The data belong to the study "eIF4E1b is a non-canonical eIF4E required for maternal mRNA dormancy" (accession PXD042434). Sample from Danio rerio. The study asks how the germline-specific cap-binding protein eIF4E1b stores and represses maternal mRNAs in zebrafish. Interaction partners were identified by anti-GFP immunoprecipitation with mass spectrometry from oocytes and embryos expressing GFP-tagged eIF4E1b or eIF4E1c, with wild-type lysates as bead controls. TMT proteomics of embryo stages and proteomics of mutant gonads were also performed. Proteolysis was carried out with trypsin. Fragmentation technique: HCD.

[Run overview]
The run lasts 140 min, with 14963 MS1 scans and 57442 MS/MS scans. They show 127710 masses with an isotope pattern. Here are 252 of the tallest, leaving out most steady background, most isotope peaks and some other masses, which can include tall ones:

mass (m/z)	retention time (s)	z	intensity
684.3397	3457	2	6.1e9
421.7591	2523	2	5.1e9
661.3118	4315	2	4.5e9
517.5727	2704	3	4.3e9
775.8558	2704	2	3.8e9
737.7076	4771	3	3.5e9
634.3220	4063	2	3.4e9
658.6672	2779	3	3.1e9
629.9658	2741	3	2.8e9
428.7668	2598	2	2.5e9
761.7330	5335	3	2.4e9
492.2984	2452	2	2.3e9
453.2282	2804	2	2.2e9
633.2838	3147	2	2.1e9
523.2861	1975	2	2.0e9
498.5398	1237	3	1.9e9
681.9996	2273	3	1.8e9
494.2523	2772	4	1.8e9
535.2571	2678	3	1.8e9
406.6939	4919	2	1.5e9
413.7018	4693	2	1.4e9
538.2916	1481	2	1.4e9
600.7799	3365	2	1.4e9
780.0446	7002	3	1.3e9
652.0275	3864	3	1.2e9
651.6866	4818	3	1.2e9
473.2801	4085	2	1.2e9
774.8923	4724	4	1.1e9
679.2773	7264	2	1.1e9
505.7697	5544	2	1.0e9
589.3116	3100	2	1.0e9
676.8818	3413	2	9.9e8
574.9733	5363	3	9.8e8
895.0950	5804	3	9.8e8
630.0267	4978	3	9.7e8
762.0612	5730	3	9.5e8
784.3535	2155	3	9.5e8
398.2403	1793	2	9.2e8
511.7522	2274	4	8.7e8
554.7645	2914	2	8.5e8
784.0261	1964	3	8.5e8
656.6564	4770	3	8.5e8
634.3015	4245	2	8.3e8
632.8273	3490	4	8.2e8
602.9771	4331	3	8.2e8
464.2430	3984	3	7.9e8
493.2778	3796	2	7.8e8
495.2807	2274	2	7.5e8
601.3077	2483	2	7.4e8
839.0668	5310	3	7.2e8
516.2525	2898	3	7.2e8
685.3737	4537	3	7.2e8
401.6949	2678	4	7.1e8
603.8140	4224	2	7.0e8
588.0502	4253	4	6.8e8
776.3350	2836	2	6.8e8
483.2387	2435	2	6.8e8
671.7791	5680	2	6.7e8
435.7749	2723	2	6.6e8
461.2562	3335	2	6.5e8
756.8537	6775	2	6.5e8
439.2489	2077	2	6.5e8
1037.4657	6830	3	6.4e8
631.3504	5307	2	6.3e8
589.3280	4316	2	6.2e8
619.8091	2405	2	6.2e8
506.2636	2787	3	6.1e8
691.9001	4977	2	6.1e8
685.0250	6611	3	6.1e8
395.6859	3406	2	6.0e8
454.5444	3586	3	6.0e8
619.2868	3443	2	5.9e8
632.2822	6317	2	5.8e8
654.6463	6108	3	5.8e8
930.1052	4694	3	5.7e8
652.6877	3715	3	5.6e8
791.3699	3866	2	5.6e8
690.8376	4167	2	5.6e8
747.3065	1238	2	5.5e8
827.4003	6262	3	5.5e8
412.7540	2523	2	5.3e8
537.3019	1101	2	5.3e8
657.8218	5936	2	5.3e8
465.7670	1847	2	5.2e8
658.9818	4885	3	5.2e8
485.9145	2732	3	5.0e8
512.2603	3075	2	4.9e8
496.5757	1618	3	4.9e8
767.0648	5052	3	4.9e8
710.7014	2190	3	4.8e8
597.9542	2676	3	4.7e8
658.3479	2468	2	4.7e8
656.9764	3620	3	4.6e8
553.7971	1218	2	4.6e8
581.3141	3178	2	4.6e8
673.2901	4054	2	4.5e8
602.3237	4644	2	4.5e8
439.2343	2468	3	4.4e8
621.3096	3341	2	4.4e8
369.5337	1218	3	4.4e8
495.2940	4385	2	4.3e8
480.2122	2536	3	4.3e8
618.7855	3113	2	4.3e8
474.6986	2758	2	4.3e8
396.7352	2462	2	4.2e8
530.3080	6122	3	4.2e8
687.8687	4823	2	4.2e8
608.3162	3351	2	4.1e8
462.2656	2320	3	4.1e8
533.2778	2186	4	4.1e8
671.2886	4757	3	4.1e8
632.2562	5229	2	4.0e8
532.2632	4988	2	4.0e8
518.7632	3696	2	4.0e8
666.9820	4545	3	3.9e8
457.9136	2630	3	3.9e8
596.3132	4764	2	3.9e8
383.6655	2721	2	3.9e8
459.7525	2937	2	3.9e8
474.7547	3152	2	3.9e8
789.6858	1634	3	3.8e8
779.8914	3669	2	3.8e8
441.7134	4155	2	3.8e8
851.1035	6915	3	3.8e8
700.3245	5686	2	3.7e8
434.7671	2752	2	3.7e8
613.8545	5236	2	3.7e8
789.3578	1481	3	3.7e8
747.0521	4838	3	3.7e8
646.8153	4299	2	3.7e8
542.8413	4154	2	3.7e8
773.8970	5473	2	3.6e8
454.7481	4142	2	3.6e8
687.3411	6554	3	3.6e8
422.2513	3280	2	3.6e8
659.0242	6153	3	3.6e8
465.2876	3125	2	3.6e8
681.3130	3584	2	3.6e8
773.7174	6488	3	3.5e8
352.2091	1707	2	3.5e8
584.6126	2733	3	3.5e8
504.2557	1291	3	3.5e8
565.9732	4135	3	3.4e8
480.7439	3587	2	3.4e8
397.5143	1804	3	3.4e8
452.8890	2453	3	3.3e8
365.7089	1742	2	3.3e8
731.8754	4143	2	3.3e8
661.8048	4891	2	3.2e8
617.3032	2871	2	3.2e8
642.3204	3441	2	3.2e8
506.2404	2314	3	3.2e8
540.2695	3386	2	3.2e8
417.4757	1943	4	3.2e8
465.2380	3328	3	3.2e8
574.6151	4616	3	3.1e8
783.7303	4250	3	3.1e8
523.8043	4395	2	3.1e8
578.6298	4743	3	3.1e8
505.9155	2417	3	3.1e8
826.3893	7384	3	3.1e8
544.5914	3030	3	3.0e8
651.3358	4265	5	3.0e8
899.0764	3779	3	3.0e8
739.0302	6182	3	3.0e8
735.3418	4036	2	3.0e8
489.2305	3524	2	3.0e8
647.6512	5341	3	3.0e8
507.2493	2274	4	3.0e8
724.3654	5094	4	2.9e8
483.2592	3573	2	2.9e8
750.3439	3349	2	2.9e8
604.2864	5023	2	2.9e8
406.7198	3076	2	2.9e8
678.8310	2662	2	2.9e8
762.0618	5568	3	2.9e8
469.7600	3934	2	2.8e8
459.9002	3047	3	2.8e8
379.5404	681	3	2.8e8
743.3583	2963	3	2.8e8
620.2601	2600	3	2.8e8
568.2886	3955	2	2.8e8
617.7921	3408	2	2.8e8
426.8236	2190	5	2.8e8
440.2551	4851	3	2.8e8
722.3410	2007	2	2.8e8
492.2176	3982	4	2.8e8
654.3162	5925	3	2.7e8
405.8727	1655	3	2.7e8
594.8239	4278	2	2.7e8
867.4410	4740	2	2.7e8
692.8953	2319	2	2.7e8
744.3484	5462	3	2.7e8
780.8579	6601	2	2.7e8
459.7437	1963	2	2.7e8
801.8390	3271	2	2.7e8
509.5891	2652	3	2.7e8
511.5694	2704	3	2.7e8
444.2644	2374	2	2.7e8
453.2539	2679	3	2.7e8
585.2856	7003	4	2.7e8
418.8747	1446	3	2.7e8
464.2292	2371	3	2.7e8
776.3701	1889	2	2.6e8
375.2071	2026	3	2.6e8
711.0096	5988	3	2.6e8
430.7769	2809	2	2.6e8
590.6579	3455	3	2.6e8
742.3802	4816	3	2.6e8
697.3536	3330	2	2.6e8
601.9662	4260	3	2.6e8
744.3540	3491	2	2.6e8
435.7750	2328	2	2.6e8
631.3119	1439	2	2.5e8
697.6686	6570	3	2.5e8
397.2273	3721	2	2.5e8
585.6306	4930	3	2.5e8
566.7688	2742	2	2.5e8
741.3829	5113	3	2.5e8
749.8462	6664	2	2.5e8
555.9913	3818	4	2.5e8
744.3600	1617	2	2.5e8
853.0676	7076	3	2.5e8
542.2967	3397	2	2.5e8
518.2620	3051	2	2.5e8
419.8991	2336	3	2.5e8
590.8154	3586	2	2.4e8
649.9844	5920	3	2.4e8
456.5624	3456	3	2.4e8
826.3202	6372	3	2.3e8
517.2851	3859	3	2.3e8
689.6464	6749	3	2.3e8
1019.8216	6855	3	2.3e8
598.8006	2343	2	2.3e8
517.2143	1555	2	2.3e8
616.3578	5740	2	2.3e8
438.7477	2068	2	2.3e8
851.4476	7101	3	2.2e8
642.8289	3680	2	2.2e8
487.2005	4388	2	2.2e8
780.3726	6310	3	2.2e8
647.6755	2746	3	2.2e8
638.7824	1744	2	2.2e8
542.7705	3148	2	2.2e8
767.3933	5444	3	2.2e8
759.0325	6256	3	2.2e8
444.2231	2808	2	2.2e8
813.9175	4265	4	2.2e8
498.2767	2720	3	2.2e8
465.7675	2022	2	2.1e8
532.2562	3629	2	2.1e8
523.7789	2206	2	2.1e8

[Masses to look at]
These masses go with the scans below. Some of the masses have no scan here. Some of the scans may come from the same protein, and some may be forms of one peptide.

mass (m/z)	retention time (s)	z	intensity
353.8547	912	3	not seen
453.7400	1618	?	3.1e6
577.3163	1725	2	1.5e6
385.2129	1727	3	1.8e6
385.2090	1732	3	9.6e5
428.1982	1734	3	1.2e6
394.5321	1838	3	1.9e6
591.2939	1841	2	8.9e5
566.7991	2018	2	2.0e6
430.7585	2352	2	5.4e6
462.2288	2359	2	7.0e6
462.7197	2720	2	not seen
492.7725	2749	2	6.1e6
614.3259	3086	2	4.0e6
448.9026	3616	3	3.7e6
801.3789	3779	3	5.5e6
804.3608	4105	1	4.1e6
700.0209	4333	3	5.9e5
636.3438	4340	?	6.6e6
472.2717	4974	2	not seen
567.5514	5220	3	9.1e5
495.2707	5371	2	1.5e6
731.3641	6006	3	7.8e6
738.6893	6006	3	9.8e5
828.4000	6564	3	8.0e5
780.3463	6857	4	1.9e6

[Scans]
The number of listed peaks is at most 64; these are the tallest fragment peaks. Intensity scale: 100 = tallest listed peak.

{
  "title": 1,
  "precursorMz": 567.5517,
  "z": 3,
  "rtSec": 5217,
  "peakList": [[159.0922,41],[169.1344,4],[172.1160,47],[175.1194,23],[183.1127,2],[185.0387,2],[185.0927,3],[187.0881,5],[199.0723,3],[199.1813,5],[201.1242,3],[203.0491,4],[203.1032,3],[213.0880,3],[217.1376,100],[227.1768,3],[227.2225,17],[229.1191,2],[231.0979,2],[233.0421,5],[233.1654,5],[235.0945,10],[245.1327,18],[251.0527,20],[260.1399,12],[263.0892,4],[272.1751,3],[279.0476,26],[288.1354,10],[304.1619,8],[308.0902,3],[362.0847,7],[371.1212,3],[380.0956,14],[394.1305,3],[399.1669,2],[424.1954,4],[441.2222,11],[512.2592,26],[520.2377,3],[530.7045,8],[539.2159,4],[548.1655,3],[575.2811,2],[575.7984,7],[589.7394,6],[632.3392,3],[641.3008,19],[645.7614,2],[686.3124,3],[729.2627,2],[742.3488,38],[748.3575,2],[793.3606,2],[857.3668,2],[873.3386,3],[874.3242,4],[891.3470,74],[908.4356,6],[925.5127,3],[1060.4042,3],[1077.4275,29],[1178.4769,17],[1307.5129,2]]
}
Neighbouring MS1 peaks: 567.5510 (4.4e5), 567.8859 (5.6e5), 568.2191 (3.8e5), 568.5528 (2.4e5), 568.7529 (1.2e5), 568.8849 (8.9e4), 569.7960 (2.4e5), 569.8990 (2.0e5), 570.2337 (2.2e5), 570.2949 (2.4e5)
Sequences that fit:
1. MLC[+45.9877]ETWC[+45.9877]TEAHER 90%
From: Very long-chain specific acyl-CoA dehydrogenase, mitochondrial (acadvl, A0AB32TU96)
Interpreted peaks: 159.0922 imm W | 175.1194 y1 | 203.1032 int ET-28 | 213.0880 int ET-18 | 217.1376 a2 | 231.0979 int ET | 233.0421 int C[+45.9877]T-18 | 235.0945 int LC[+45.9877]-28 | 245.1327 b2 | 251.0527 int C[+45.9877]T | 260.1399 int TW-28 | 263.0892 int LC[+45.9877] | 279.0476 int C[+45.9877]E | 288.1354 int TW | 304.1619 y2 | 362.0847 int C[+45.9877]ET-18 | 380.0956 int C[+45.9877]ET | 394.1305 b3 | 424.1954 y3-17 | 441.2222 y3 | 512.2592 y4 | 530.7045 y8-17^2 | 539.2159 y8^2 | 589.7394 y9^2 | 641.3008 y5 | 742.3488 y6 | 873.3386 y7-18 | 874.3242 y7-17 | 891.3470 y7 | 1060.4042 y8-17 | 1077.4275 y8 | 1178.4769 y9 | 1307.5129 y10

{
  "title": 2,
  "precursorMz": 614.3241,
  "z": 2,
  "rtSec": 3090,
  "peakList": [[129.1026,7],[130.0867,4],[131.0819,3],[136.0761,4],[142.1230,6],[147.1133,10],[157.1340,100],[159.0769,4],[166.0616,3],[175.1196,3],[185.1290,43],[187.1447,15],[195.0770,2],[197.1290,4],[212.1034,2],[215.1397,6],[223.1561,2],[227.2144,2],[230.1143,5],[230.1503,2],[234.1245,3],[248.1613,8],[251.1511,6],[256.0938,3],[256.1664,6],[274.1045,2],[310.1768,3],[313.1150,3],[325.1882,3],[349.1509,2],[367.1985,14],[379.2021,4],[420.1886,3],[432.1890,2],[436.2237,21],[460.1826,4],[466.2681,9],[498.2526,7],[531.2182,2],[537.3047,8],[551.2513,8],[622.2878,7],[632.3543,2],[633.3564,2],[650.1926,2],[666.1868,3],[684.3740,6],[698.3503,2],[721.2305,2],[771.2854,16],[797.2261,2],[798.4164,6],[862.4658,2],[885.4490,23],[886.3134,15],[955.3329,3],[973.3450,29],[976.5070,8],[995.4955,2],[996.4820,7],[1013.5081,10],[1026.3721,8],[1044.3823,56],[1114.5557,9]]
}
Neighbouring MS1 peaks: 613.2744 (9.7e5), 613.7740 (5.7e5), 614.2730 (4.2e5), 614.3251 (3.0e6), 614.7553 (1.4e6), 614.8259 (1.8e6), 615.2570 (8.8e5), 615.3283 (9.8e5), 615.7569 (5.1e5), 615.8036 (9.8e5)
Sequences that fit:
1. ITQSNFAVGYK 99%
From: Non-selective voltage-gated ion channel VDAC1 (vdac1, Q6NWC1)
Interpreted peaks: 129.1026 y1-18 | 130.0867 y1-17 | 136.0761 imm Y | 147.1133 y1 | 187.1447 a2 | 197.1290 b2-18 | 215.1397 b2 | 310.1768 y2 | 325.1882 b3-18 | 349.1509 int SNF | 367.1985 y3 | 420.1886 int SNFA | 466.2681 y4 | 498.2526 y9-18^2 | 537.3047 y5 | 684.3740 y6 | 798.4164 y7 | 885.4490 y8 | 995.4955 y9-18 | 996.4820 y9-17 | 1013.5081 y9 | 1114.5557 y10

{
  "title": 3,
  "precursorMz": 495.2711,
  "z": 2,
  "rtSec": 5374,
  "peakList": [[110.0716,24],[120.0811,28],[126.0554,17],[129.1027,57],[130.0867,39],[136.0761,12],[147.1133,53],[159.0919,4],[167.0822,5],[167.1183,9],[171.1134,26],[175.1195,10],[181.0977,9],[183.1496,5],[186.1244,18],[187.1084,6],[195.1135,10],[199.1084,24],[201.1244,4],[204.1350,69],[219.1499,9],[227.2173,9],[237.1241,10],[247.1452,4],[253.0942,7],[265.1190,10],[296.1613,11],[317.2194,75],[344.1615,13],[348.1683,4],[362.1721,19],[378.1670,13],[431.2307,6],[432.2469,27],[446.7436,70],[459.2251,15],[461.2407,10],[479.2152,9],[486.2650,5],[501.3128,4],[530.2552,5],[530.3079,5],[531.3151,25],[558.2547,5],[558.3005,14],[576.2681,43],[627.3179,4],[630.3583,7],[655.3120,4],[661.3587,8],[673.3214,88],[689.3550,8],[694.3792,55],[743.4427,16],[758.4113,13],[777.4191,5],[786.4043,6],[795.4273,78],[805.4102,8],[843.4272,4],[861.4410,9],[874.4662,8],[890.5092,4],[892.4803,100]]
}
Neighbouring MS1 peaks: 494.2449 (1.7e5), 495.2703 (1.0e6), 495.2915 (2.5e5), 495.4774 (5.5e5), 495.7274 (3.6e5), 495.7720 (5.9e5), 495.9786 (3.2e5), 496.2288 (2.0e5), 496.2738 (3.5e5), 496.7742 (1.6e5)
Sequences that fit:
1. PPTYVDLGK 99%
From: Non-selective voltage-gated ion channel VDAC1 (vdac1, Q6NWC1)
Interpreted peaks: 129.1027 y1-18 | 130.0867 y1-17 | 136.0761 imm Y | 147.1133 y1 | 167.1183 a2 | 171.1134 int LG | 181.0977 int PT-18 | 186.1244 y2-18 | 187.1084 y2-17 | 195.1135 b2 | 199.1084 int PT | 204.1350 y2 | 237.1241 int TY-28 | 265.1190 int TY | 296.1613 b3 | 317.2194 y3 | 344.1615 int PTY-18 | 362.1721 int PTY | 378.1670 int YVD | 431.2307 a4 | 432.2469 y4 | 446.7436 y8^2 | 459.2251 b4 | 461.2407 int PTYV | 479.2152 int TYVD | 486.2650 p-18^2 | 531.3151 y5 | 576.2681 int PTYVD | 655.3120 b6-18 | 673.3214 b6 | 689.3550 int PTYVDL | 694.3792 y6 | 758.4113 a7 | 777.4191 y7-18 | 786.4043 b7 | 795.4273 y7 | 843.4272 b8 | 874.4662 y8-18 | 892.4803 y8

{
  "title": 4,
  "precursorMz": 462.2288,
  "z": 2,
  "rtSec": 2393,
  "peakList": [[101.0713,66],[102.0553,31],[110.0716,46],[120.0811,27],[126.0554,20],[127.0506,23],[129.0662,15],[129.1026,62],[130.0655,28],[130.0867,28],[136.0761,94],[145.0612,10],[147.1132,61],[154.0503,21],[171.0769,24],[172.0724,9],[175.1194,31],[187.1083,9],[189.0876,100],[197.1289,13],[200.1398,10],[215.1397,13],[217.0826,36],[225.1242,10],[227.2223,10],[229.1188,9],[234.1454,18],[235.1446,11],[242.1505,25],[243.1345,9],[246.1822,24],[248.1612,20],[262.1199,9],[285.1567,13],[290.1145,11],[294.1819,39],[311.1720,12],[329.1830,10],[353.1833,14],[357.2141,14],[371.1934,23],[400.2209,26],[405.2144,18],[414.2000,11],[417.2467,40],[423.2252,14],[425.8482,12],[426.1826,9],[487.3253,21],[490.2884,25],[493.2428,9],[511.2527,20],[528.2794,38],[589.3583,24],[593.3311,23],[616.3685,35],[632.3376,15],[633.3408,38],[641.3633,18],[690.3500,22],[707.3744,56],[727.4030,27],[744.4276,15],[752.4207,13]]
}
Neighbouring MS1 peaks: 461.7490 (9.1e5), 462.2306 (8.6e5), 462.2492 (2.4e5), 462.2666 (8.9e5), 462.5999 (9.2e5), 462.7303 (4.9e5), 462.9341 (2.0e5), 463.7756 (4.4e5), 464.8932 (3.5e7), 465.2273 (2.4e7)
Sequences that fit:
1. SENGLEFK 90%
From: Non-selective voltage-gated ion channel VDAC1 (vdac1, Q6NWC1)
Interpreted peaks: 102.0553 imm E | 120.0811 imm F | 129.1026 y1-18 | 130.0867 y1-17 | 147.1132 y1 | 189.0876 a2 | 217.0826 b2 | 285.1567 int NGL | 294.1819 y2 | 405.2144 y3-18 | 414.2000 int ENGL | 423.2252 y3 | 593.3311 y5 | 690.3500 y6-17 | 707.3744 y6
Apparently also in the isolation window: KAEAQLQELQVK [z=3] - 200.1398 b2 | 246.1822 y2 | 329.1830 b3 | 400.2209 b4 | 487.3253 y4 | 528.2794 b5 | 616.3685 y5 | 641.3633 b6 | 744.4276 y6

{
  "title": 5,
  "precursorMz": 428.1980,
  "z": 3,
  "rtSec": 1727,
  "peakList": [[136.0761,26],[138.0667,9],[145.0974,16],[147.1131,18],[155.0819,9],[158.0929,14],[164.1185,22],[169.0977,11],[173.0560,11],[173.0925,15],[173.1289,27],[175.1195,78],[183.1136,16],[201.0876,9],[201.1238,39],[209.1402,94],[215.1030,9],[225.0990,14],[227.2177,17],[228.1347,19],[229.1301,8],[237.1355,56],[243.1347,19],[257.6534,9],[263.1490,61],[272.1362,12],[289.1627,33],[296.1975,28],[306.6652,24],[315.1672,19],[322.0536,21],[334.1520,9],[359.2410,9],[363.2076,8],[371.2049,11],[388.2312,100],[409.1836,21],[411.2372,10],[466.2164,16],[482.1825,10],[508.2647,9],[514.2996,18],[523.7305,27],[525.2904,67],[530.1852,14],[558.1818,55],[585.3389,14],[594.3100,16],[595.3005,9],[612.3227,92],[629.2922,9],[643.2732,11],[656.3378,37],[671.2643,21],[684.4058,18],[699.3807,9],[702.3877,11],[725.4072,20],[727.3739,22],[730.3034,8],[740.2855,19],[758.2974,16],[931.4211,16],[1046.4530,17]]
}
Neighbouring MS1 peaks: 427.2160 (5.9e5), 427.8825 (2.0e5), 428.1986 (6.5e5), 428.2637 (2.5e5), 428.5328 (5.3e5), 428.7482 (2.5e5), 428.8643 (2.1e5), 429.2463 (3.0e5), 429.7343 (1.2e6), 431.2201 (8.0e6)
Sequences that fit:
1. HVDGC[+45.9877]LSHVNR 90%
From: Reticulon (rtn3, Q7ZUD6)
Interpreted peaks: 158.0929 y1-17 | 173.0560 int DG | 173.1289 int LS-28 | 175.1195 y1 | 183.1136 int LS-18 | 201.1238 int LS | 209.1402 a2 | 215.1030 int VD | 225.0990 int SH | 237.1355 b2 | 263.1490 y4^2 | 272.1362 y2-17 | 289.1627 y2 | 306.6652 y5^2 | 322.0536 int DGC[+45.9877] | 334.1520 b3-18 | 363.2076 y6^2 | 371.2049 y3-17 | 388.2312 y3 | 409.1836 b4 | 466.2164 y8^2 | 508.2647 y4-17 | 523.7305 y9^2 | 525.2904 y4 | 530.1852 a5 | 558.1818 b5 | 594.3100 y5-18 | 595.3005 y5-17 | 612.3227 y5 | 643.2732 a6 | 671.2643 b6 | 725.4072 y6 | 730.3034 a7 | 740.2855 b7-18 | 758.2974 b7 | 931.4211 y8 | 1046.4530 y9

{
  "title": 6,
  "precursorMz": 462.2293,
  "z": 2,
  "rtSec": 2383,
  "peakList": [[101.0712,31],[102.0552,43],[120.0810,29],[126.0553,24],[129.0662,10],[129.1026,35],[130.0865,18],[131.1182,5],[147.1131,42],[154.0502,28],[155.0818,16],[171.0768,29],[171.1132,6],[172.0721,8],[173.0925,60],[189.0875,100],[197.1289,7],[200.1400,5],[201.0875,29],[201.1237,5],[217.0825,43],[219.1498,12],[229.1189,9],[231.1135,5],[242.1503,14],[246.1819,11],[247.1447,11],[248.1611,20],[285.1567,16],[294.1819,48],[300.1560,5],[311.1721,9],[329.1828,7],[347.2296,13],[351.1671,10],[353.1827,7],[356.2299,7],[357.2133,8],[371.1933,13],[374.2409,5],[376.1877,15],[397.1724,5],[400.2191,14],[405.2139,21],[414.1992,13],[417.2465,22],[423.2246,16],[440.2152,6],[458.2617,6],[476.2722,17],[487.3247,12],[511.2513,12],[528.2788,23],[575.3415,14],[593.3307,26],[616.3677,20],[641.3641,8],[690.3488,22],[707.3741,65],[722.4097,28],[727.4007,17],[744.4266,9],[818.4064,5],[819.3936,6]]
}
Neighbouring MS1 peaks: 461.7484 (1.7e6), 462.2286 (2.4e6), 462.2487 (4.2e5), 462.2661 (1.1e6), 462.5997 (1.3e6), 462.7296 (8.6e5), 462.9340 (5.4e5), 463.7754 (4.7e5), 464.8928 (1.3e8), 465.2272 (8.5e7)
Same precursor as scan 4 and at about the same time. Recurring here: that scan's b2, y1, y2, y3, y5 and y6.
Sequences that fit:
1. SENGLEFK 90%
From: Non-selective voltage-gated ion channel VDAC1 (vdac1, Q6NWC1)
Interpreted peaks: 102.0552 imm E | 120.0810 imm F | 129.1026 y1-18 | 130.0865 y1-17 | 147.1131 y1 | 189.0875 a2 | 217.0825 b2 | 285.1567 int NGL | 294.1819 y2 | 300.1560 int GLE | 405.2139 y3-18 | 414.1992 int ENGL | 423.2246 y3 | 593.3307 y5 | 690.3488 y6-17 | 707.3741 y6 | 818.4064 y7-18 | 819.3936 y7-17
Apparently also in the isolation window: KAEAQLQELQVK [z=3] - 200.1400 b2 | 246.1819 y2 | 329.1828 b3 | 374.2409 y3 | 400.2191 b4 | 487.3247 y4 | 528.2788 b5 | 616.3677 y5 | 641.3641 b6 | 744.4266 y6

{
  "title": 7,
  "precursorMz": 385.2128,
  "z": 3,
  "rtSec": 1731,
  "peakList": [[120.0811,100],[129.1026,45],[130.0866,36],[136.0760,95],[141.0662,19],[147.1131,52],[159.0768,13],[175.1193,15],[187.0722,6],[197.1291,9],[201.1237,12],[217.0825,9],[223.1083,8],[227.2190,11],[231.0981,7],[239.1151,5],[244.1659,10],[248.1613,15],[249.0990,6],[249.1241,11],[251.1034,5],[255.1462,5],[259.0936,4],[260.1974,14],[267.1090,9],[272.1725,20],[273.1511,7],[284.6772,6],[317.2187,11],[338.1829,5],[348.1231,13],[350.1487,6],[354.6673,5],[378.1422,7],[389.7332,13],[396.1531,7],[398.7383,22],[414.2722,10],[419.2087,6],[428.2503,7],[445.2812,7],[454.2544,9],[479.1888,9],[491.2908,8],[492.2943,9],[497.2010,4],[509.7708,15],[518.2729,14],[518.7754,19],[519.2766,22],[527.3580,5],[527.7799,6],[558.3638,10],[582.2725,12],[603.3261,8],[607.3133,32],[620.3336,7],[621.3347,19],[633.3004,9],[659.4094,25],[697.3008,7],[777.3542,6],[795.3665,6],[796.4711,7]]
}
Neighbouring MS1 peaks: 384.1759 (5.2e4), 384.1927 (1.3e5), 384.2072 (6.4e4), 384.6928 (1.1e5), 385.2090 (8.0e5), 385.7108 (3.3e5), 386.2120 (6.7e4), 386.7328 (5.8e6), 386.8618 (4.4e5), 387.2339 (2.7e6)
Sequences that fit:
1. VEEHTLQGLK 99%
From: Very long-chain specific acyl-CoA dehydrogenase, mitochondrial (acadvl, A0AB32TU96)
Interpreted peaks: 129.1026 y1-18 | 130.0866 y1-17 | 147.1131 y1 | 201.1237 a2 | 260.1974 y2 | 317.2187 y3 | 378.1422 int EEH-18 | 389.7332 y7-18^2 | 396.1531 int EEH | 398.7383 y7^2 | 419.2087 b7^2 | 428.2503 y4-17 | 445.2812 y4 | 454.2544 y8-18^2 | 497.2010 int EEHT | 518.7754 y9-18^2 | 519.2766 y9-18^2 iso1 | 527.7799 y9^2 | 558.3638 y5 | 659.4094 y6 | 796.4711 y7

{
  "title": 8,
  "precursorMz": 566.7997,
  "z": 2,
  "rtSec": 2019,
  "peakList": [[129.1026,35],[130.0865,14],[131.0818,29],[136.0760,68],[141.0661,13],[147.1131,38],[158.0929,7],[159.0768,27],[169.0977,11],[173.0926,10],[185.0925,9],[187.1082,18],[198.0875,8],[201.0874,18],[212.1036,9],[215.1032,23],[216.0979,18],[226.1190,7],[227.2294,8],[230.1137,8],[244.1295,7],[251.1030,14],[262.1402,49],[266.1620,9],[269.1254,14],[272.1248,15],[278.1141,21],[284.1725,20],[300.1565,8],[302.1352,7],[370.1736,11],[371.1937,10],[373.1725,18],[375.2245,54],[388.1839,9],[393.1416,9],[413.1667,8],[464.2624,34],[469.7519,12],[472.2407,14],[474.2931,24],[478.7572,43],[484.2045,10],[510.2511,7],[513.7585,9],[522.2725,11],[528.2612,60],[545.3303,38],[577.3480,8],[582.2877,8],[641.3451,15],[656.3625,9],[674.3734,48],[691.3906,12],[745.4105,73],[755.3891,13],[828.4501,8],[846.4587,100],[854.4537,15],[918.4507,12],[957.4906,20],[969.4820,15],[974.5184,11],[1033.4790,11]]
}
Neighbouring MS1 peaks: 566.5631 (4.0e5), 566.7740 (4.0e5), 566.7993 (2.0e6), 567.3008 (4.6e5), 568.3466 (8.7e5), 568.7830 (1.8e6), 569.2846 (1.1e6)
Sequences that fit:
1. ASQTAEAVLDK 99%
From: Very long-chain specific acyl-CoA dehydrogenase, mitochondrial (acadvl, A0AB32TU96)
Interpreted peaks: 129.1026 y1-18 | 130.0865 y1-17 | 131.0818 a2 | 141.0661 b2-18 | 147.1131 y1 | 159.0768 b2 | 173.0926 int TA | 198.0875 int SQ-18 | 201.0874 int AE | 212.1036 int QT-18 | 216.0979 int SQ | 230.1137 int QT | 244.1295 y2-18 | 262.1402 y2 | 269.1254 b3-18 | 272.1248 int AEA | 300.1565 int EAV | 302.1352 int TAE | 370.1736 b4-18 | 371.1937 int AEAV | 373.1725 int TAEA | 375.2245 y3 | 388.1839 b4 | 474.2931 y4 | 478.7572 y9-18^2 | 522.2725 y10-18^2 | 545.3303 y5 | 656.3625 y6-18 | 674.3734 y6 | 745.4105 y7 | 828.4501 y8-18 | 846.4587 y8 | 957.4906 y9-17 | 974.5184 y9

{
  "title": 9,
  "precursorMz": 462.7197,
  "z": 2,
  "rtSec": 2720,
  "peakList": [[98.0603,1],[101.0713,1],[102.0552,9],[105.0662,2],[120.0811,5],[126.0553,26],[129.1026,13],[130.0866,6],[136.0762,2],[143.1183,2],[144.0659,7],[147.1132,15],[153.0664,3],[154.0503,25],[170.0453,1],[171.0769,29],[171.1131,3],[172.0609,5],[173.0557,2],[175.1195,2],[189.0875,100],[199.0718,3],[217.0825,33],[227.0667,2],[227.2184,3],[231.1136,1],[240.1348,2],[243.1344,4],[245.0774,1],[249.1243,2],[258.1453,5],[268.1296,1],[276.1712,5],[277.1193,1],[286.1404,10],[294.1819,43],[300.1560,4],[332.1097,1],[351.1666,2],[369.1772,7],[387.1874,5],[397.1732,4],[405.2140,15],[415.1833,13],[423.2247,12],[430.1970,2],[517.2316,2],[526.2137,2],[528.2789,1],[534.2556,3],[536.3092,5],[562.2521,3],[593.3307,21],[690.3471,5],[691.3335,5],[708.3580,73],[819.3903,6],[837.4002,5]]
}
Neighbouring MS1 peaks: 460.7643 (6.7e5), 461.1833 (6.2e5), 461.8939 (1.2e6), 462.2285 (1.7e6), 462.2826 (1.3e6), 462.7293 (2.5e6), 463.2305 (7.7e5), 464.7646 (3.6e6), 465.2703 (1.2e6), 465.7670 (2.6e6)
Compared with scan 6, this peptide measures about 0.98 Da heavier. The peaks in common include that scan's b2, y1, y2, y3 and y5. Moved by the same mass: scan 6's y6 to 708.3580.
Sequences that fit:
1. SEN(deam)GLEFK 99%
From: Non-selective voltage-gated ion channel VDAC1 (vdac1, Q6NWC1)
Interpreted peaks: 102.0552 imm E | 120.0811 imm F | 129.1026 y1-18 | 130.0866 y1-17 | 143.1183 int GL-28 | 147.1132 y1 | 171.1131 int GL | 173.0557 int N(deam)G | 189.0875 a2 | 199.0718 b2-18 | 217.0825 b2 | 227.0667 int EN(deam)-18 | 243.1344 int LE | 245.0774 int EN(deam) | 249.1243 int EF-28 | 276.1712 y2-18 | 277.1193 int EF | 286.1404 int N(deam)GL | 294.1819 y2 | 300.1560 int GLE | 332.1097 b3 | 405.2140 y3-18 | 415.1833 int EN(deam)GL | 423.2247 y3 | 536.3092 y4 | 593.3307 y5 | 690.3471 y6-18 | 691.3335 y6-17 | 708.3580 y6 | 819.3903 y7-18 | 837.4002 y7

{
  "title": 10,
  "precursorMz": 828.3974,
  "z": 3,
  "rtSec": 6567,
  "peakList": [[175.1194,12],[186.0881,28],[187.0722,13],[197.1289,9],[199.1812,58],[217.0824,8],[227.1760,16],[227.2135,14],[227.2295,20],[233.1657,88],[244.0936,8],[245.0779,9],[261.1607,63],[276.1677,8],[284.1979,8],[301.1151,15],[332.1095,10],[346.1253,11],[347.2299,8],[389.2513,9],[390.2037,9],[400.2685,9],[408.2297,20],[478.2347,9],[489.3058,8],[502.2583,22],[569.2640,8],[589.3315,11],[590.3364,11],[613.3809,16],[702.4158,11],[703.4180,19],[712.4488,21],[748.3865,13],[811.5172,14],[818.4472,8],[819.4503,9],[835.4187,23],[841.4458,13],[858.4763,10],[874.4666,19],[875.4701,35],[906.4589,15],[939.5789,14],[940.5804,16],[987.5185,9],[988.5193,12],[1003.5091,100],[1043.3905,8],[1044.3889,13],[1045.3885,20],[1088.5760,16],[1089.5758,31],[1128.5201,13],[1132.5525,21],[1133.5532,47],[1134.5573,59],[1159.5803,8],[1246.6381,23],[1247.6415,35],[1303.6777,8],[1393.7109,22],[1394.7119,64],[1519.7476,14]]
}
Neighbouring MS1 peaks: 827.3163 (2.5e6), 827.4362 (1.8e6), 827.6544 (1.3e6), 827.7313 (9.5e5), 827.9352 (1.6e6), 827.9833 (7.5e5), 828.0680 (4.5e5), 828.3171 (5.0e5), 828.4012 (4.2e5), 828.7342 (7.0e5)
Sequences that fit:
1. LATGENIAAFC[+45.9877]LTEPASGSDAASIK 90%
From: Very long-chain specific acyl-CoA dehydrogenase, mitochondrial (acadvl, A0AB32TU96)
Interpreted peaks: 347.2299 y3 | 489.3058 y5 | 502.2583 y11^2 | 569.2640 b6-17 | 748.3865 y8 | 835.4187 y9 | 841.4458 b9 | 906.4589 y10 | 988.5193 b10 | 1003.5091 y11 | 1132.5525 y12

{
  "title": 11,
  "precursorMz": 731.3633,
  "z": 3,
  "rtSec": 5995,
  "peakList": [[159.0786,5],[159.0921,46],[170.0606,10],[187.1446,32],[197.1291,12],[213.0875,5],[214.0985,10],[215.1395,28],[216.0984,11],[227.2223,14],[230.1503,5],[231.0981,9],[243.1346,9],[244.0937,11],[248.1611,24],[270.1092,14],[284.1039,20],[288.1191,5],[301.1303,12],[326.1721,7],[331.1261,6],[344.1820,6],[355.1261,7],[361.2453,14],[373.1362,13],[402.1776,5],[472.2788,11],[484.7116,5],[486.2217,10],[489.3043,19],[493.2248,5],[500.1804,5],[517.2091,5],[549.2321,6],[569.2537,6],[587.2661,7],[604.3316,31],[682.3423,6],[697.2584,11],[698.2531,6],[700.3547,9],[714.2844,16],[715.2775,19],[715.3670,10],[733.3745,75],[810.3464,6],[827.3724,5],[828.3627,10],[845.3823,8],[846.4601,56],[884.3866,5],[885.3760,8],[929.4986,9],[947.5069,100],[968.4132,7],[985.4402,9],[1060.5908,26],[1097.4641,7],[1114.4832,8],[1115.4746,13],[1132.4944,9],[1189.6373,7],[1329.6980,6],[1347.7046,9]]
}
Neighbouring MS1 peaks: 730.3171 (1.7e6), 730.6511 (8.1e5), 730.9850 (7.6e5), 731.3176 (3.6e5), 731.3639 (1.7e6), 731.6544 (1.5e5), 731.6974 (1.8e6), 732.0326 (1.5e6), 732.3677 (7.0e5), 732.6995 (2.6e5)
Sequences that fit:
1. WNTDNTLGTEITLEDQLTK 99%
From: Non-selective voltage-gated ion channel VDAC1 (vdac1, Q6NWC1)
Interpreted peaks: 159.0786 int GT | 159.0921 imm W | 187.1446 int TL-28 | 197.1291 int TL-18 | 213.0875 int TE-18 | 215.1395 int TL | 216.0984 int NT | 230.1503 y2-18 | 231.0981 int TE | 243.1346 int EI | 244.0937 int DQ | 248.1611 y2 | 270.1092 int GTE-18 | 284.1039 b2-17 | 288.1191 int GTE | 301.1303 b2 | 326.1721 int TEI-18 | 331.1261 int NTD | 344.1820 int TEI | 355.1261 int EDQ-18 | 361.2453 y3 | 373.1362 int EDQ | 402.1776 b3 | 472.2788 y4-17 | 486.2217 int LEDQ | 489.3043 y4 | 500.1804 b4-17 | 517.2091 b4 | 604.3316 y5 | 714.2844 b6-18 | 715.3670 y6-18 | 733.3745 y6 | 827.3724 b7-18 | 845.3823 b7 | 846.4601 y7 | 884.3866 b8-18 | 885.3760 b8-17 | 929.4986 y8-18 | 947.5069 y8 | 985.4402 b9-18 | 1060.5908 y9 | 1114.4832 b10-18 | 1115.4746 b10-17 | 1132.4944 b10 | 1189.6373 y10 | 1329.6980 y12-18 | 1347.7046 y12

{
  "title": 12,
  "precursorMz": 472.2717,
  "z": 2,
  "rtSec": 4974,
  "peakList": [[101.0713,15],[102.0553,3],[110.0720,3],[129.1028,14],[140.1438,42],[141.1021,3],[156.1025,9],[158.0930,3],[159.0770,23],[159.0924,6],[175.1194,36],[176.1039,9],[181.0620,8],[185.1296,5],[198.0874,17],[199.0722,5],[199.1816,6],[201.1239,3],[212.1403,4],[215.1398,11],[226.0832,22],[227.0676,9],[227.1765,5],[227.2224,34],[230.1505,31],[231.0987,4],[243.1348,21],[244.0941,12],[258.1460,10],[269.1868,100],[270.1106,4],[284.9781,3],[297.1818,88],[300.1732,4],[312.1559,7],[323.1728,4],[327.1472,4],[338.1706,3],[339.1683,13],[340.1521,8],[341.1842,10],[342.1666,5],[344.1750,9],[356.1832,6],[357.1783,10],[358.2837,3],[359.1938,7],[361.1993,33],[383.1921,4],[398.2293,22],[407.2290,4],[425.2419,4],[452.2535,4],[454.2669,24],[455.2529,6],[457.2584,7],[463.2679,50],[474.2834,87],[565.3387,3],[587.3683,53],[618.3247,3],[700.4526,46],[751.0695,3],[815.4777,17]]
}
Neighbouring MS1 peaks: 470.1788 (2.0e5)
Sequences that fit:
1. QDLILWR 99%
From: Uncharacterized protein isoform X1 (LOC100334619, A0AC58IGK9)
Interpreted peaks: 101.0713 a1 | 158.0930 y1-17 | 159.0924 imm W | 175.1194 y1 | 199.1816 int LI-28 | 226.0832 b2-18 | 227.0676 b2-17 | 227.1765 int LI | 244.0941 b2 | 300.1732 int LW | 339.1683 b3-18 | 340.1521 b3-17 | 344.1750 y2-17 | 357.1783 b3 | 361.1993 y2 | 452.2535 b4-18 | 457.2584 y3-17 | 463.2679 p-18^2 | 474.2834 y3 | 565.3387 b5-18 | 587.3683 y4 | 700.4526 y5 | 815.4777 y6

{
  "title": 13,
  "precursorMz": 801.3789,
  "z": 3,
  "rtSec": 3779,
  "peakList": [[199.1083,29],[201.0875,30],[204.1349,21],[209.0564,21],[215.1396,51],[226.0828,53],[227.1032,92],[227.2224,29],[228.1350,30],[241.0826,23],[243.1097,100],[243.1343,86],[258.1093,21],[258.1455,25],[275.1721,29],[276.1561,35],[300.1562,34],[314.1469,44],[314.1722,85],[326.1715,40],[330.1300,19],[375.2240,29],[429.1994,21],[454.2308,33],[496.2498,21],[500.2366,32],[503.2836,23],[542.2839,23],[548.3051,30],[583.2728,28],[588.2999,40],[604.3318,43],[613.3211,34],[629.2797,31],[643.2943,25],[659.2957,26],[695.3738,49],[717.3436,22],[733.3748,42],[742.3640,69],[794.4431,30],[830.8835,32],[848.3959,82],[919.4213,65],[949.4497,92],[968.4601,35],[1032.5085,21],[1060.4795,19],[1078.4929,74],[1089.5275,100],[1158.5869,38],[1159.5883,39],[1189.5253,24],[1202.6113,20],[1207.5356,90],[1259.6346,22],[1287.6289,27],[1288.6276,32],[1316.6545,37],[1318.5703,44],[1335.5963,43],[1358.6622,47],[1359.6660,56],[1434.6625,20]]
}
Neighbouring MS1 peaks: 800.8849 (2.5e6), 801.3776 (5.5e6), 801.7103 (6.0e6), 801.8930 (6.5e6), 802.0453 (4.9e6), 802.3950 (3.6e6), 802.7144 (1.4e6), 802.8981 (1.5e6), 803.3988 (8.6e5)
Sequences that fit:
1. IEAVEAEPEVQEETDETQVEK 75%
Interpreted peaks: 199.1083 int EP-28 | 201.0875 int EA | 215.1396 a2 | 227.1032 int EP | 228.1350 int VQ | 243.1343 b2 | 258.1093 int QE | 258.1455 y2-18 | 276.1561 y2 | 300.1562 int EAV | 314.1722 b3 | 326.1715 int PEV | 330.1300 int EAE | 375.2240 y3 | 429.1994 int EAVE | 454.2308 int PEVQ | 503.2836 y4 | 542.2839 b5 | 583.2728 int PEVQE | 604.3318 y5 | 613.3211 b6 | 659.2957 y11-18^2 | 733.3748 y6 | 742.3640 b7 | 830.8835 y14^2 | 848.3959 y7 | 949.4497 y8 | 968.4601 b9 | 1060.4795 y9-18 | 1078.4929 y9 | 1189.5253 y10-18 | 1207.5356 y10 | 1318.5703 y11-17 | 1335.5963 y11 | 1434.6625 y12

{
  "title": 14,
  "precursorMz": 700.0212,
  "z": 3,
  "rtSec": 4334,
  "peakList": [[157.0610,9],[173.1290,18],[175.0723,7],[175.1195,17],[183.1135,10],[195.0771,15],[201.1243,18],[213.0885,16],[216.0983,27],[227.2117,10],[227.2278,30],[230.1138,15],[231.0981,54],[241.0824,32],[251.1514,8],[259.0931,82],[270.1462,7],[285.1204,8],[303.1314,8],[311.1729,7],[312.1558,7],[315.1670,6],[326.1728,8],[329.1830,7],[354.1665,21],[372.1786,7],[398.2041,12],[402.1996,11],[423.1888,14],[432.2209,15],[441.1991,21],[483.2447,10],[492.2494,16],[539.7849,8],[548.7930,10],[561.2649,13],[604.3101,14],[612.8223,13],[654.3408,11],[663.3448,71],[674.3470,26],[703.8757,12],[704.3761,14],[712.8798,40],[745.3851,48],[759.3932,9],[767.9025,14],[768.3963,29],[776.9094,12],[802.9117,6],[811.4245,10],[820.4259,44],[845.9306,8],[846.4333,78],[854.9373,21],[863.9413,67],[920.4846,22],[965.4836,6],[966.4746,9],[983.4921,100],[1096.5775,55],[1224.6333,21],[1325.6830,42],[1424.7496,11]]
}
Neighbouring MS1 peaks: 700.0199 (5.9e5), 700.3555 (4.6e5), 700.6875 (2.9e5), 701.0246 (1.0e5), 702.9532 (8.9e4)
Sequences that fit:
1. EELSSQVTQLHTALEQER 99%
From: G kinase-anchoring protein 1 (gkap1, Q6NWC9)
Interpreted peaks: 157.0610 int SS-18 | 173.1290 int LS-28 | 175.0723 int SS | 175.1195 y1 | 183.1135 int LS-18 | 201.1243 int LS | 216.0983 int SQ | 230.1138 int TQ | 231.0981 a2 | 241.0824 b2-18 | 251.1514 int LH | 259.0931 b2 | 285.1204 int SSQ-18 | 303.1314 int SSQ | 311.1729 int QVT-18 | 315.1670 int SQV | 329.1830 int QVT | 354.1665 b3-18 | 372.1786 b3 | 402.1996 int SSQV | 432.2209 y3 | 441.1991 b4-18 | 483.2447 y8-18^2 | 492.2494 y8^2 | 539.7849 y9-18^2 | 548.7930 y9^2 | 561.2649 y4 | 604.3101 y10-17^2 | 612.8223 y10^2 | 654.3408 y11-18^2 | 663.3448 y11^2 | 674.3470 y5 | 703.8757 y12-18^2 | 704.3761 y12-18^2 iso1 | 712.8798 y12^2 | 745.3851 y6 | 767.9025 y13-18^2 | 768.3963 y13-17^2 | 776.9094 y13^2 | 811.4245 y14-18^2 | 820.4259 y14^2 | 846.4333 y7 | 854.9373 y15-18^2 | 863.9413 y15^2 | 920.4846 y16^2 | 965.4836 y8-18 | 966.4746 y8-17 | 983.4921 y8 | 1096.5775 y9 | 1224.6333 y10 | 1325.6830 y11 | 1424.7496 y12

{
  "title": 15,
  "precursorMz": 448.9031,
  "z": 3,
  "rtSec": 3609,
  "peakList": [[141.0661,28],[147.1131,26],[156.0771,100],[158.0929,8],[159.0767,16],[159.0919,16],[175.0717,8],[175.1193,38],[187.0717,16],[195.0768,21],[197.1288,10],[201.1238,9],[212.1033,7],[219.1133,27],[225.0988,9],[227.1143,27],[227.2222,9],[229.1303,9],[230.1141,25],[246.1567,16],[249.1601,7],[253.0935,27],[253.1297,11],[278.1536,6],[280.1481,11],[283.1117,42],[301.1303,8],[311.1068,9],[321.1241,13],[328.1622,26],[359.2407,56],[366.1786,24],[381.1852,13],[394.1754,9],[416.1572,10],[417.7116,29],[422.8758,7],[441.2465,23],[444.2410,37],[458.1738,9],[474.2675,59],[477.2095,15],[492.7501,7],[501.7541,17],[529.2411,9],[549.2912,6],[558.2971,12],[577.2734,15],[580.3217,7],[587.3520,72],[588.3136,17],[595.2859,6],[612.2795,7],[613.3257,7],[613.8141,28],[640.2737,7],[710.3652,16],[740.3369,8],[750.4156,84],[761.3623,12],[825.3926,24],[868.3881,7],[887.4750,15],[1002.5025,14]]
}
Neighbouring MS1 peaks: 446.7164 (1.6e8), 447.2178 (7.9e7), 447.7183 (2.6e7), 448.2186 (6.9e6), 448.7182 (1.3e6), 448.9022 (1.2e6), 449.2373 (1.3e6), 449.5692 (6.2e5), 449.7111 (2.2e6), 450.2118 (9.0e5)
Sequences that fit:
1. TQIDHYIDIAR 99%
From: Reticulon (rtn3, Q7ZUD6)
Interpreted peaks: 158.0929 y1-17 | 175.1193 y1 | 212.1033 b2-18 | 225.0988 int DH-28 | 229.1303 y2-17 | 230.1141 b2 | 246.1567 y2 | 253.0935 int DH | 301.1303 int HY | 359.2407 y3 | 366.1786 int IDH | 416.1572 int DHY | 444.2410 y7^2 | 474.2675 y4 | 492.7501 y8-18^2 | 501.7541 y8^2 | 529.2411 int IDHY | 549.2912 y9-18^2 | 558.2971 y9^2 | 577.2734 b5-18 | 587.3520 y5 | 595.2859 b5 | 613.3257 y10-18^2 | 613.8141 y10-17^2 | 740.3369 b6-18 | 750.4156 y6 | 887.4750 y7 | 1002.5025 y8

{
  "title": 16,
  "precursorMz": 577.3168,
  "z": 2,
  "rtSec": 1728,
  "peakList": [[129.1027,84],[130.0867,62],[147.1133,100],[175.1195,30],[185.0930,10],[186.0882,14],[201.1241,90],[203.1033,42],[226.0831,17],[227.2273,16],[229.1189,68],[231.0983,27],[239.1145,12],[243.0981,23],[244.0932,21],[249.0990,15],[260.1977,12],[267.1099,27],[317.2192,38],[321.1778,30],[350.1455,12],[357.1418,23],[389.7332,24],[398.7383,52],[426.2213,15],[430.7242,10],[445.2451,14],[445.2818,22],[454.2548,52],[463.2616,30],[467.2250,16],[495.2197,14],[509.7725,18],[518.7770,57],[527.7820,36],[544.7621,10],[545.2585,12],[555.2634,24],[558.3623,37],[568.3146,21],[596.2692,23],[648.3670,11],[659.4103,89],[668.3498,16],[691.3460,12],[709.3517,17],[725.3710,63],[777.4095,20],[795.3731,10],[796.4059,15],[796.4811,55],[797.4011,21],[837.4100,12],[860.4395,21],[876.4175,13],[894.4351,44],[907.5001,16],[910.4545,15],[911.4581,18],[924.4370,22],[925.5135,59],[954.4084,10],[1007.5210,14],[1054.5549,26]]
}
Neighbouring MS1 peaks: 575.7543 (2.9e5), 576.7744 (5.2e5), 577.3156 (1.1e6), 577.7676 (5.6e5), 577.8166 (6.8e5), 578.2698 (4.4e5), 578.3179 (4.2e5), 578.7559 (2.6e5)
The same neutral mass as scan 7, at another charge and at about the same time. Recurring here: that scan's y1, y2, y3, y4, y5, y6, y7^2 and y9^2.
Sequences that fit:
1. VEEHTLQGLK 99%
From: Very long-chain specific acyl-CoA dehydrogenase, mitochondrial (acadvl, A0AB32TU96)
Interpreted peaks: 129.1027 y1-18 | 130.0867 y1-17 | 147.1133 y1 | 186.0882 int QG | 201.1241 a2 | 229.1189 b2 | 239.1145 int HT | 249.0990 int EH-18 | 260.1977 y2 | 267.1099 int EH | 317.2192 y3 | 389.7332 y7-18^2 | 398.7383 y7^2 | 445.2818 y4 | 454.2548 y8-18^2 | 463.2616 y8^2 | 467.2250 a4 | 495.2197 b4 | 518.7770 y9-18^2 | 527.7820 y9^2 | 558.3623 y5 | 568.3146 p-18^2 | 596.2692 b5 | 659.4103 y6 | 691.3460 b6-18 | 709.3517 b6 | 837.4100 b7 | 876.4175 b8-18 | 894.4351 b8 | 907.5001 y8-18 | 925.5135 y8 | 1007.5210 b9 | 1054.5549 y9

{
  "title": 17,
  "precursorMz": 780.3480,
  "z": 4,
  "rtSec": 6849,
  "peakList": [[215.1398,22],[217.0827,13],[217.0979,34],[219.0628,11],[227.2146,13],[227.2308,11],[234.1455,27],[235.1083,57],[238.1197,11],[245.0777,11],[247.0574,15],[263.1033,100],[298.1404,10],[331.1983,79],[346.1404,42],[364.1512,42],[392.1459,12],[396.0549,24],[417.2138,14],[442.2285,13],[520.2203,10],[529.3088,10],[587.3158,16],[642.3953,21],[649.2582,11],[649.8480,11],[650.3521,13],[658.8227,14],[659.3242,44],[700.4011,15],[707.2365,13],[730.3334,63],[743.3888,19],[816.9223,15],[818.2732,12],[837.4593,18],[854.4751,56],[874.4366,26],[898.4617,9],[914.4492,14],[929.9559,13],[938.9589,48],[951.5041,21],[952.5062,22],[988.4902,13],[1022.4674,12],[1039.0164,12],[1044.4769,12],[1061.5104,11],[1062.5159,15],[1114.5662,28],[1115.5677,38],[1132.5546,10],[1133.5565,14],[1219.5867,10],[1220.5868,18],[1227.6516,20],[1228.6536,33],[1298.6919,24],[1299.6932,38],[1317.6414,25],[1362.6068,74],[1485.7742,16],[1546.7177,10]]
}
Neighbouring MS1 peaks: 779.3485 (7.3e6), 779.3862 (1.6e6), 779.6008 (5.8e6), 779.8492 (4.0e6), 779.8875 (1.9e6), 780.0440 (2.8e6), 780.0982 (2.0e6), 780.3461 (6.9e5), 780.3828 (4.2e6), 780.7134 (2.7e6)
Sequences that fit: none found
Seems to contain ions of: FDTVEDFWALYNHIQQPSK [z=3] - 234.1455 y2 | 263.1033 b2 | 331.1983 y3 | 364.1512 b3 | 587.3158 y5 | 700.4011 y6 | 837.4593 y7 | 951.5041 y8 | 1114.5662 y9 | 1227.6516 y10 | 1298.6919 y11

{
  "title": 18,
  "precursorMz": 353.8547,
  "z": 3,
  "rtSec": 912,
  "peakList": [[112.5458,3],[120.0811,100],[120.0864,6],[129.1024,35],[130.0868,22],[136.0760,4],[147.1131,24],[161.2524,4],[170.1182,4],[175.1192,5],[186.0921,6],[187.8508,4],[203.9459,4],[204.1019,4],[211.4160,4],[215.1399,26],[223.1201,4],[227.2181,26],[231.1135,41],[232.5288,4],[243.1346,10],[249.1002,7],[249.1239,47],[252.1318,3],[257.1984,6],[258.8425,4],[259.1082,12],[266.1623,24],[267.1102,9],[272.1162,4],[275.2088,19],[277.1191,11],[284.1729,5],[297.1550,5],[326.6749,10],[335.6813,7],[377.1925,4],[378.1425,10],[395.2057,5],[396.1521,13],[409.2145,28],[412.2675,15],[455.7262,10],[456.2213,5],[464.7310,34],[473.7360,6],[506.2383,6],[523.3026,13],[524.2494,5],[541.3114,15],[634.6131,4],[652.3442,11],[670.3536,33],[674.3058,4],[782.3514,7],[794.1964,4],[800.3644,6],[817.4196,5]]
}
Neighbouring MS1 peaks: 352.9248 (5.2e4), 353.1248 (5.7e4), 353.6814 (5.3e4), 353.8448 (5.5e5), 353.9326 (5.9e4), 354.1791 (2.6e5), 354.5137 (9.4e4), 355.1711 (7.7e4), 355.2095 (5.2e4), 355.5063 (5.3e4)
Sequences that fit:
1. LEFEEHKK 99%
From: G kinase-anchoring protein 1 (gkap1, Q6NWC9)
Interpreted peaks: 120.0811 imm F | 129.1024 y1-18 | 130.0868 y1-17 | 147.1131 y1 | 215.1399 a2 | 243.1346 b2 | 249.1002 int EH-18 | 249.1239 int EF-28 | 257.1984 y2-18 | 259.1082 int EF-18 | 266.1623 int HK | 267.1102 int EH | 275.2088 y2 | 277.1191 int EF | 326.6749 y5-18^2 | 335.6813 y5^2 | 377.1925 int EHK-18 | 378.1425 int EEH-18 | 395.2057 int EHK | 396.1521 int EEH | 409.2145 y6^2 | 412.2675 y3 | 464.7310 y7-18^2 | 473.7360 y7^2 | 523.3026 y4-18 | 524.2494 int EEHK | 541.3114 y4 | 652.3442 y5-18 | 670.3536 y5 | 817.4196 y6

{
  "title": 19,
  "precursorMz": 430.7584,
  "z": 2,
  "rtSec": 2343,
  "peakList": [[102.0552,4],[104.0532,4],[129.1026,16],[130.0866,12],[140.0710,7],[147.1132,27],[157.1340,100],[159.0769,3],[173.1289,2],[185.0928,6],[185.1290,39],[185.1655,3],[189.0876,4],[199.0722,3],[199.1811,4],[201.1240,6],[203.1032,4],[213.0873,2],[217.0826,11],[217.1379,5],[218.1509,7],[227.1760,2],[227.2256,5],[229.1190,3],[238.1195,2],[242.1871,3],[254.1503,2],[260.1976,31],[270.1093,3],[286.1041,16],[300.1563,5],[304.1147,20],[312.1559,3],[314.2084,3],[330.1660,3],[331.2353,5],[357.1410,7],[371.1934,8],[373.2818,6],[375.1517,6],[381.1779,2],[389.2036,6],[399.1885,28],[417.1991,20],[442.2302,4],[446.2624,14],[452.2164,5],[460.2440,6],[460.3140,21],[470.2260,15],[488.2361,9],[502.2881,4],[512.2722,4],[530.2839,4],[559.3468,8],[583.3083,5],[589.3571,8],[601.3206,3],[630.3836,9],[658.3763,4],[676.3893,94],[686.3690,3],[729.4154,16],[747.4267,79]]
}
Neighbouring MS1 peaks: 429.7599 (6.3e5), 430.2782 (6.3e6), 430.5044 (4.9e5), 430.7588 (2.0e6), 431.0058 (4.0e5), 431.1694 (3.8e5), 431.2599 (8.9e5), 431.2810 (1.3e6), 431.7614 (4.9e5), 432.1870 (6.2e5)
Sequences that fit:
1. LASELSLK 90%
2. LASESLLK 10%
The order of two neighbouring residues is in doubt.
From: Homeobox protein DBX2 (dbx2, A0AC58IX18)
Interpreted peaks (best match): 102.0552 imm E | 129.1026 y1-18 | 130.0866 y1-17 | 147.1132 y1 | 157.1340 a2 | 159.0769 int AS | 173.1289 int LS-28 | 185.1290 b2 | 189.0876 int SE-28 | 199.0722 int SE-18 | 201.1240 int LS | 217.0826 int SE | 242.1871 y2-18 | 254.1503 b3-18 | 260.1976 y2 | 312.1559 int SEL-18 | 314.2084 int LSL | 330.1660 int SEL | 417.1991 int SELS | 460.3140 y4 | 583.3083 b6-18 | 589.3571 y5 | 601.3206 b6 | 658.3763 y6-18 | 676.3893 y6 | 729.4154 y7-18 | 747.4267 y7

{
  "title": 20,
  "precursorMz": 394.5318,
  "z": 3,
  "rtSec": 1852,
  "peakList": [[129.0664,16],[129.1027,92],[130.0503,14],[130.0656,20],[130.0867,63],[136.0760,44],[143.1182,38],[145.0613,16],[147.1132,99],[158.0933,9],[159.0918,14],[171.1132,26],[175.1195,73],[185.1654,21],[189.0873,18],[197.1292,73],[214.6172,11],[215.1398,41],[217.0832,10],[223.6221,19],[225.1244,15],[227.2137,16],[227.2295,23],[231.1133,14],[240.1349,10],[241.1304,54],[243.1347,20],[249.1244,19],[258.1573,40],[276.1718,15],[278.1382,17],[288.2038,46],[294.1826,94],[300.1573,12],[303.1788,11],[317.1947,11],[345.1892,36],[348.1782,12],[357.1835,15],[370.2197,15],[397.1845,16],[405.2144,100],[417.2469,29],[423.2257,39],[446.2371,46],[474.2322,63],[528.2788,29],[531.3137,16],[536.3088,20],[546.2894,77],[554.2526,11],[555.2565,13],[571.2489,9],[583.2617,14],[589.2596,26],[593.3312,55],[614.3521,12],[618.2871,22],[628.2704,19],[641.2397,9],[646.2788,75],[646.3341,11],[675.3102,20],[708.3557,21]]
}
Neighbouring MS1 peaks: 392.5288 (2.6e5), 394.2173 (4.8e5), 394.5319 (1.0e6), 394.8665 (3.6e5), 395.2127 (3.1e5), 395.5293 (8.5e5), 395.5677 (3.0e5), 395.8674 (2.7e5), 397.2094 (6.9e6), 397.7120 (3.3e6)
Against scan 9, the neutral mass is about 257.15 Da heavier. The peaks in common include scan 9's y1, y2, y3, y4, y5 and y6. Shifted by that mass: that scan's b2 to 474.2322 (b4 here), b3 to 589.2596 (b5 here).
Sequences that fit:
1. TRSEN(deam)GLEFK 99%
From: Non-selective voltage-gated ion channel VDAC1 (vdac1, Q6NWC1)
Interpreted peaks: 129.1027 y1-18 | 130.0867 y1-17 | 143.1182 int GL-28 | 147.1132 y1 | 171.1132 int GL | 189.0873 int SE-28 | 215.1398 int LE-28 | 217.0832 int SE | 225.1244 int LE-18 | 241.1304 b2-17 | 243.1347 int LE | 258.1573 b2 | 276.1718 y2-18 | 294.1826 y2 | 300.1573 int GLE | 317.1947 a3 | 345.1892 b3 | 405.2144 y3-18 | 423.2257 y3 | 446.2371 a4 | 474.2322 b4 | 536.3088 y4 | 571.2489 b5-18 | 589.2596 b5 | 593.3312 y5 | 618.2871 a6 | 628.2704 b6-18 | 646.2788 b6 | 708.3557 y6

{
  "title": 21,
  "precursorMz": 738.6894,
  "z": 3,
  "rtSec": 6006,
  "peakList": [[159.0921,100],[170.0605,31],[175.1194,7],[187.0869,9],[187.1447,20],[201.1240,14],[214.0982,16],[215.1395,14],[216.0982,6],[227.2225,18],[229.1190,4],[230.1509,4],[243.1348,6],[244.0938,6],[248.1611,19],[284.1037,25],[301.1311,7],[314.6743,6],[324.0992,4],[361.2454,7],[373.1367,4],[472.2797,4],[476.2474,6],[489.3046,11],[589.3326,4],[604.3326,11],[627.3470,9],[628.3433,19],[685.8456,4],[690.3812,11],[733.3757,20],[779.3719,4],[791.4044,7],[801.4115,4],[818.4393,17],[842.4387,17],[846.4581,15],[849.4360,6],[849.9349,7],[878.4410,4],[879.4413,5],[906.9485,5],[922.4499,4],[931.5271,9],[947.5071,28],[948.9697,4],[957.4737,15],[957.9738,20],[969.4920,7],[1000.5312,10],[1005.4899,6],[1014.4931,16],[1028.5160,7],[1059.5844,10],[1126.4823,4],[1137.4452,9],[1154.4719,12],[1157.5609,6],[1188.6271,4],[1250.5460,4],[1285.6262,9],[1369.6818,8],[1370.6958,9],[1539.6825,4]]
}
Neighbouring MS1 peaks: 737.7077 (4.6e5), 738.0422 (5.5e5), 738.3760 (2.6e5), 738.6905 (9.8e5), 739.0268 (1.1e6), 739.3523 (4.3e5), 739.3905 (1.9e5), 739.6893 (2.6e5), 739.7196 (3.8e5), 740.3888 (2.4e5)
Compared with scan 11, the neutral mass is about 21.98 Da heavier. The peaks in common include that scan's b2, y2, y3, y4, y5, y6, y7 and y8. Moved by the same mass: that scan's b10 to 1154.4719, y12 to 1369.6818.
Sequences that fit:
1. WNTDNTLGTEITLEDQLTK plus a sodium ion in place of a proton (+21.982 Da), site not determined 90%
From: Non-selective voltage-gated ion channel VDAC1 (vdac1, Q6NWC1)
Interpreted peaks: 159.0921 imm W | 187.1447 int TL-28 | 215.1395 int TL | 216.0982 int NT | 230.1509 y2-18 | 243.1348 int LE | 244.0938 int DQ | 248.1611 y2 | 284.1037 b2-17 | 301.1311 b2 | 361.2454 y3 | 373.1367 int EDQ | 472.2797 y4-17 | 489.3046 y4 | 604.3326 y5 | 733.3757 y6 | 846.4581 y7 | 849.4360 y15^2 | 849.9349 y15^2 iso1 | 906.9485 y16^2 | 947.5071 y8 | 957.4737 y17^2 | 957.9738 y17^2 iso1 | 1005.4899 y18-18^2 | 1014.4931 y18^2 | 1126.4823 a10 | 1137.4452 b10-17 | 1154.4719 b10 | 1369.6818 y12 | 1370.6958 y12 iso1

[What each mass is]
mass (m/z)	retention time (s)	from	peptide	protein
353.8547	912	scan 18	LEFEEHKK	gkap1
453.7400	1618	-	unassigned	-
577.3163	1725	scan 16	VEEHTLQGLK	acadvl
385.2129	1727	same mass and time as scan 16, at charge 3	VEEHTLQGLK	acadvl
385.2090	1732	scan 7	VEEHTLQGLK	acadvl
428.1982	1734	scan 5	HVDGC[+45.9877]LSHVNR	rtn3
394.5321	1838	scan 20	TRSEN(deam)GLEFK	vdac1
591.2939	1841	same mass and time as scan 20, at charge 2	TRSEN(deam)GLEFK	vdac1
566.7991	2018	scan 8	ASQTAEAVLDK	acadvl
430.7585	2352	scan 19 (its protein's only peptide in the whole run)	LASELSLK	dbx2 (rests on one peptide)
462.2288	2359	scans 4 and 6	SENGLEFK	vdac1
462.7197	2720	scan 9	SEN(deam)GLEFK	vdac1
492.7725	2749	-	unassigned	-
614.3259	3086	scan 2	ITQSNFAVGYK	vdac1
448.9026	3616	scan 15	TQIDHYIDIAR	rtn3
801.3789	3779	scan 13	IEAVEAEPEVQEETDETQVEK (uncertain)	-
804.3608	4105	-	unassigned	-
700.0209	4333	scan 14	EELSSQVTQLHTALEQER	gkap1
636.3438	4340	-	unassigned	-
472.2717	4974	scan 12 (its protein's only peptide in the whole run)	QDLILWR	Uncharacterized protein isoform X1 (A0AC58IGK9) (rests on one peptide)
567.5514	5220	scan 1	MLC[+45.9877]ETWC[+45.9877]TEAHER	acadvl
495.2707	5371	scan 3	PPTYVDLGK	vdac1
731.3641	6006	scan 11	WNTDNTLGTEITLEDQLTK	vdac1
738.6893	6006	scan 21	WNTDNTLGTEITLEDQLTK with a sodium ion in place of a proton (+21.982 Da) (unlocalised)	vdac1
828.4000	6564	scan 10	LATGENIAAFC[+45.9877]LTEPASGSDAASIK	acadvl
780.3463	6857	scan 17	unassigned	-

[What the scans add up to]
- Scans 1, 7, 8, 10 and 16: 4 peptides of Very long-chain specific acyl-CoA dehydrogenase, mitochondrial (acadvl, A0AB32TU96). These scans cover residues 42-52, 133-142, 210-234 and 606-618 of its 659 residues.
- Scans 2, 3, 4, 6, 9, 11, 20 and 21: 5 peptides of Non-selective voltage-gated ion channel VDAC1 (vdac1, Q6NWC1). These scans cover residues 4-12, 33-42, 75-93 and 164-174 of its 283 residues.
- Scans 5 and 15: 2 peptides of Reticulon (rtn3, Q7ZUD6). These scans cover residues 118-128 and 187-197 of its 221 residues.
- Scans 14 and 18: 2 peptides of G kinase-anchoring protein 1 (gkap1, Q6NWC9). These scans cover residues 149-156 and 324-341 of its 368 residues.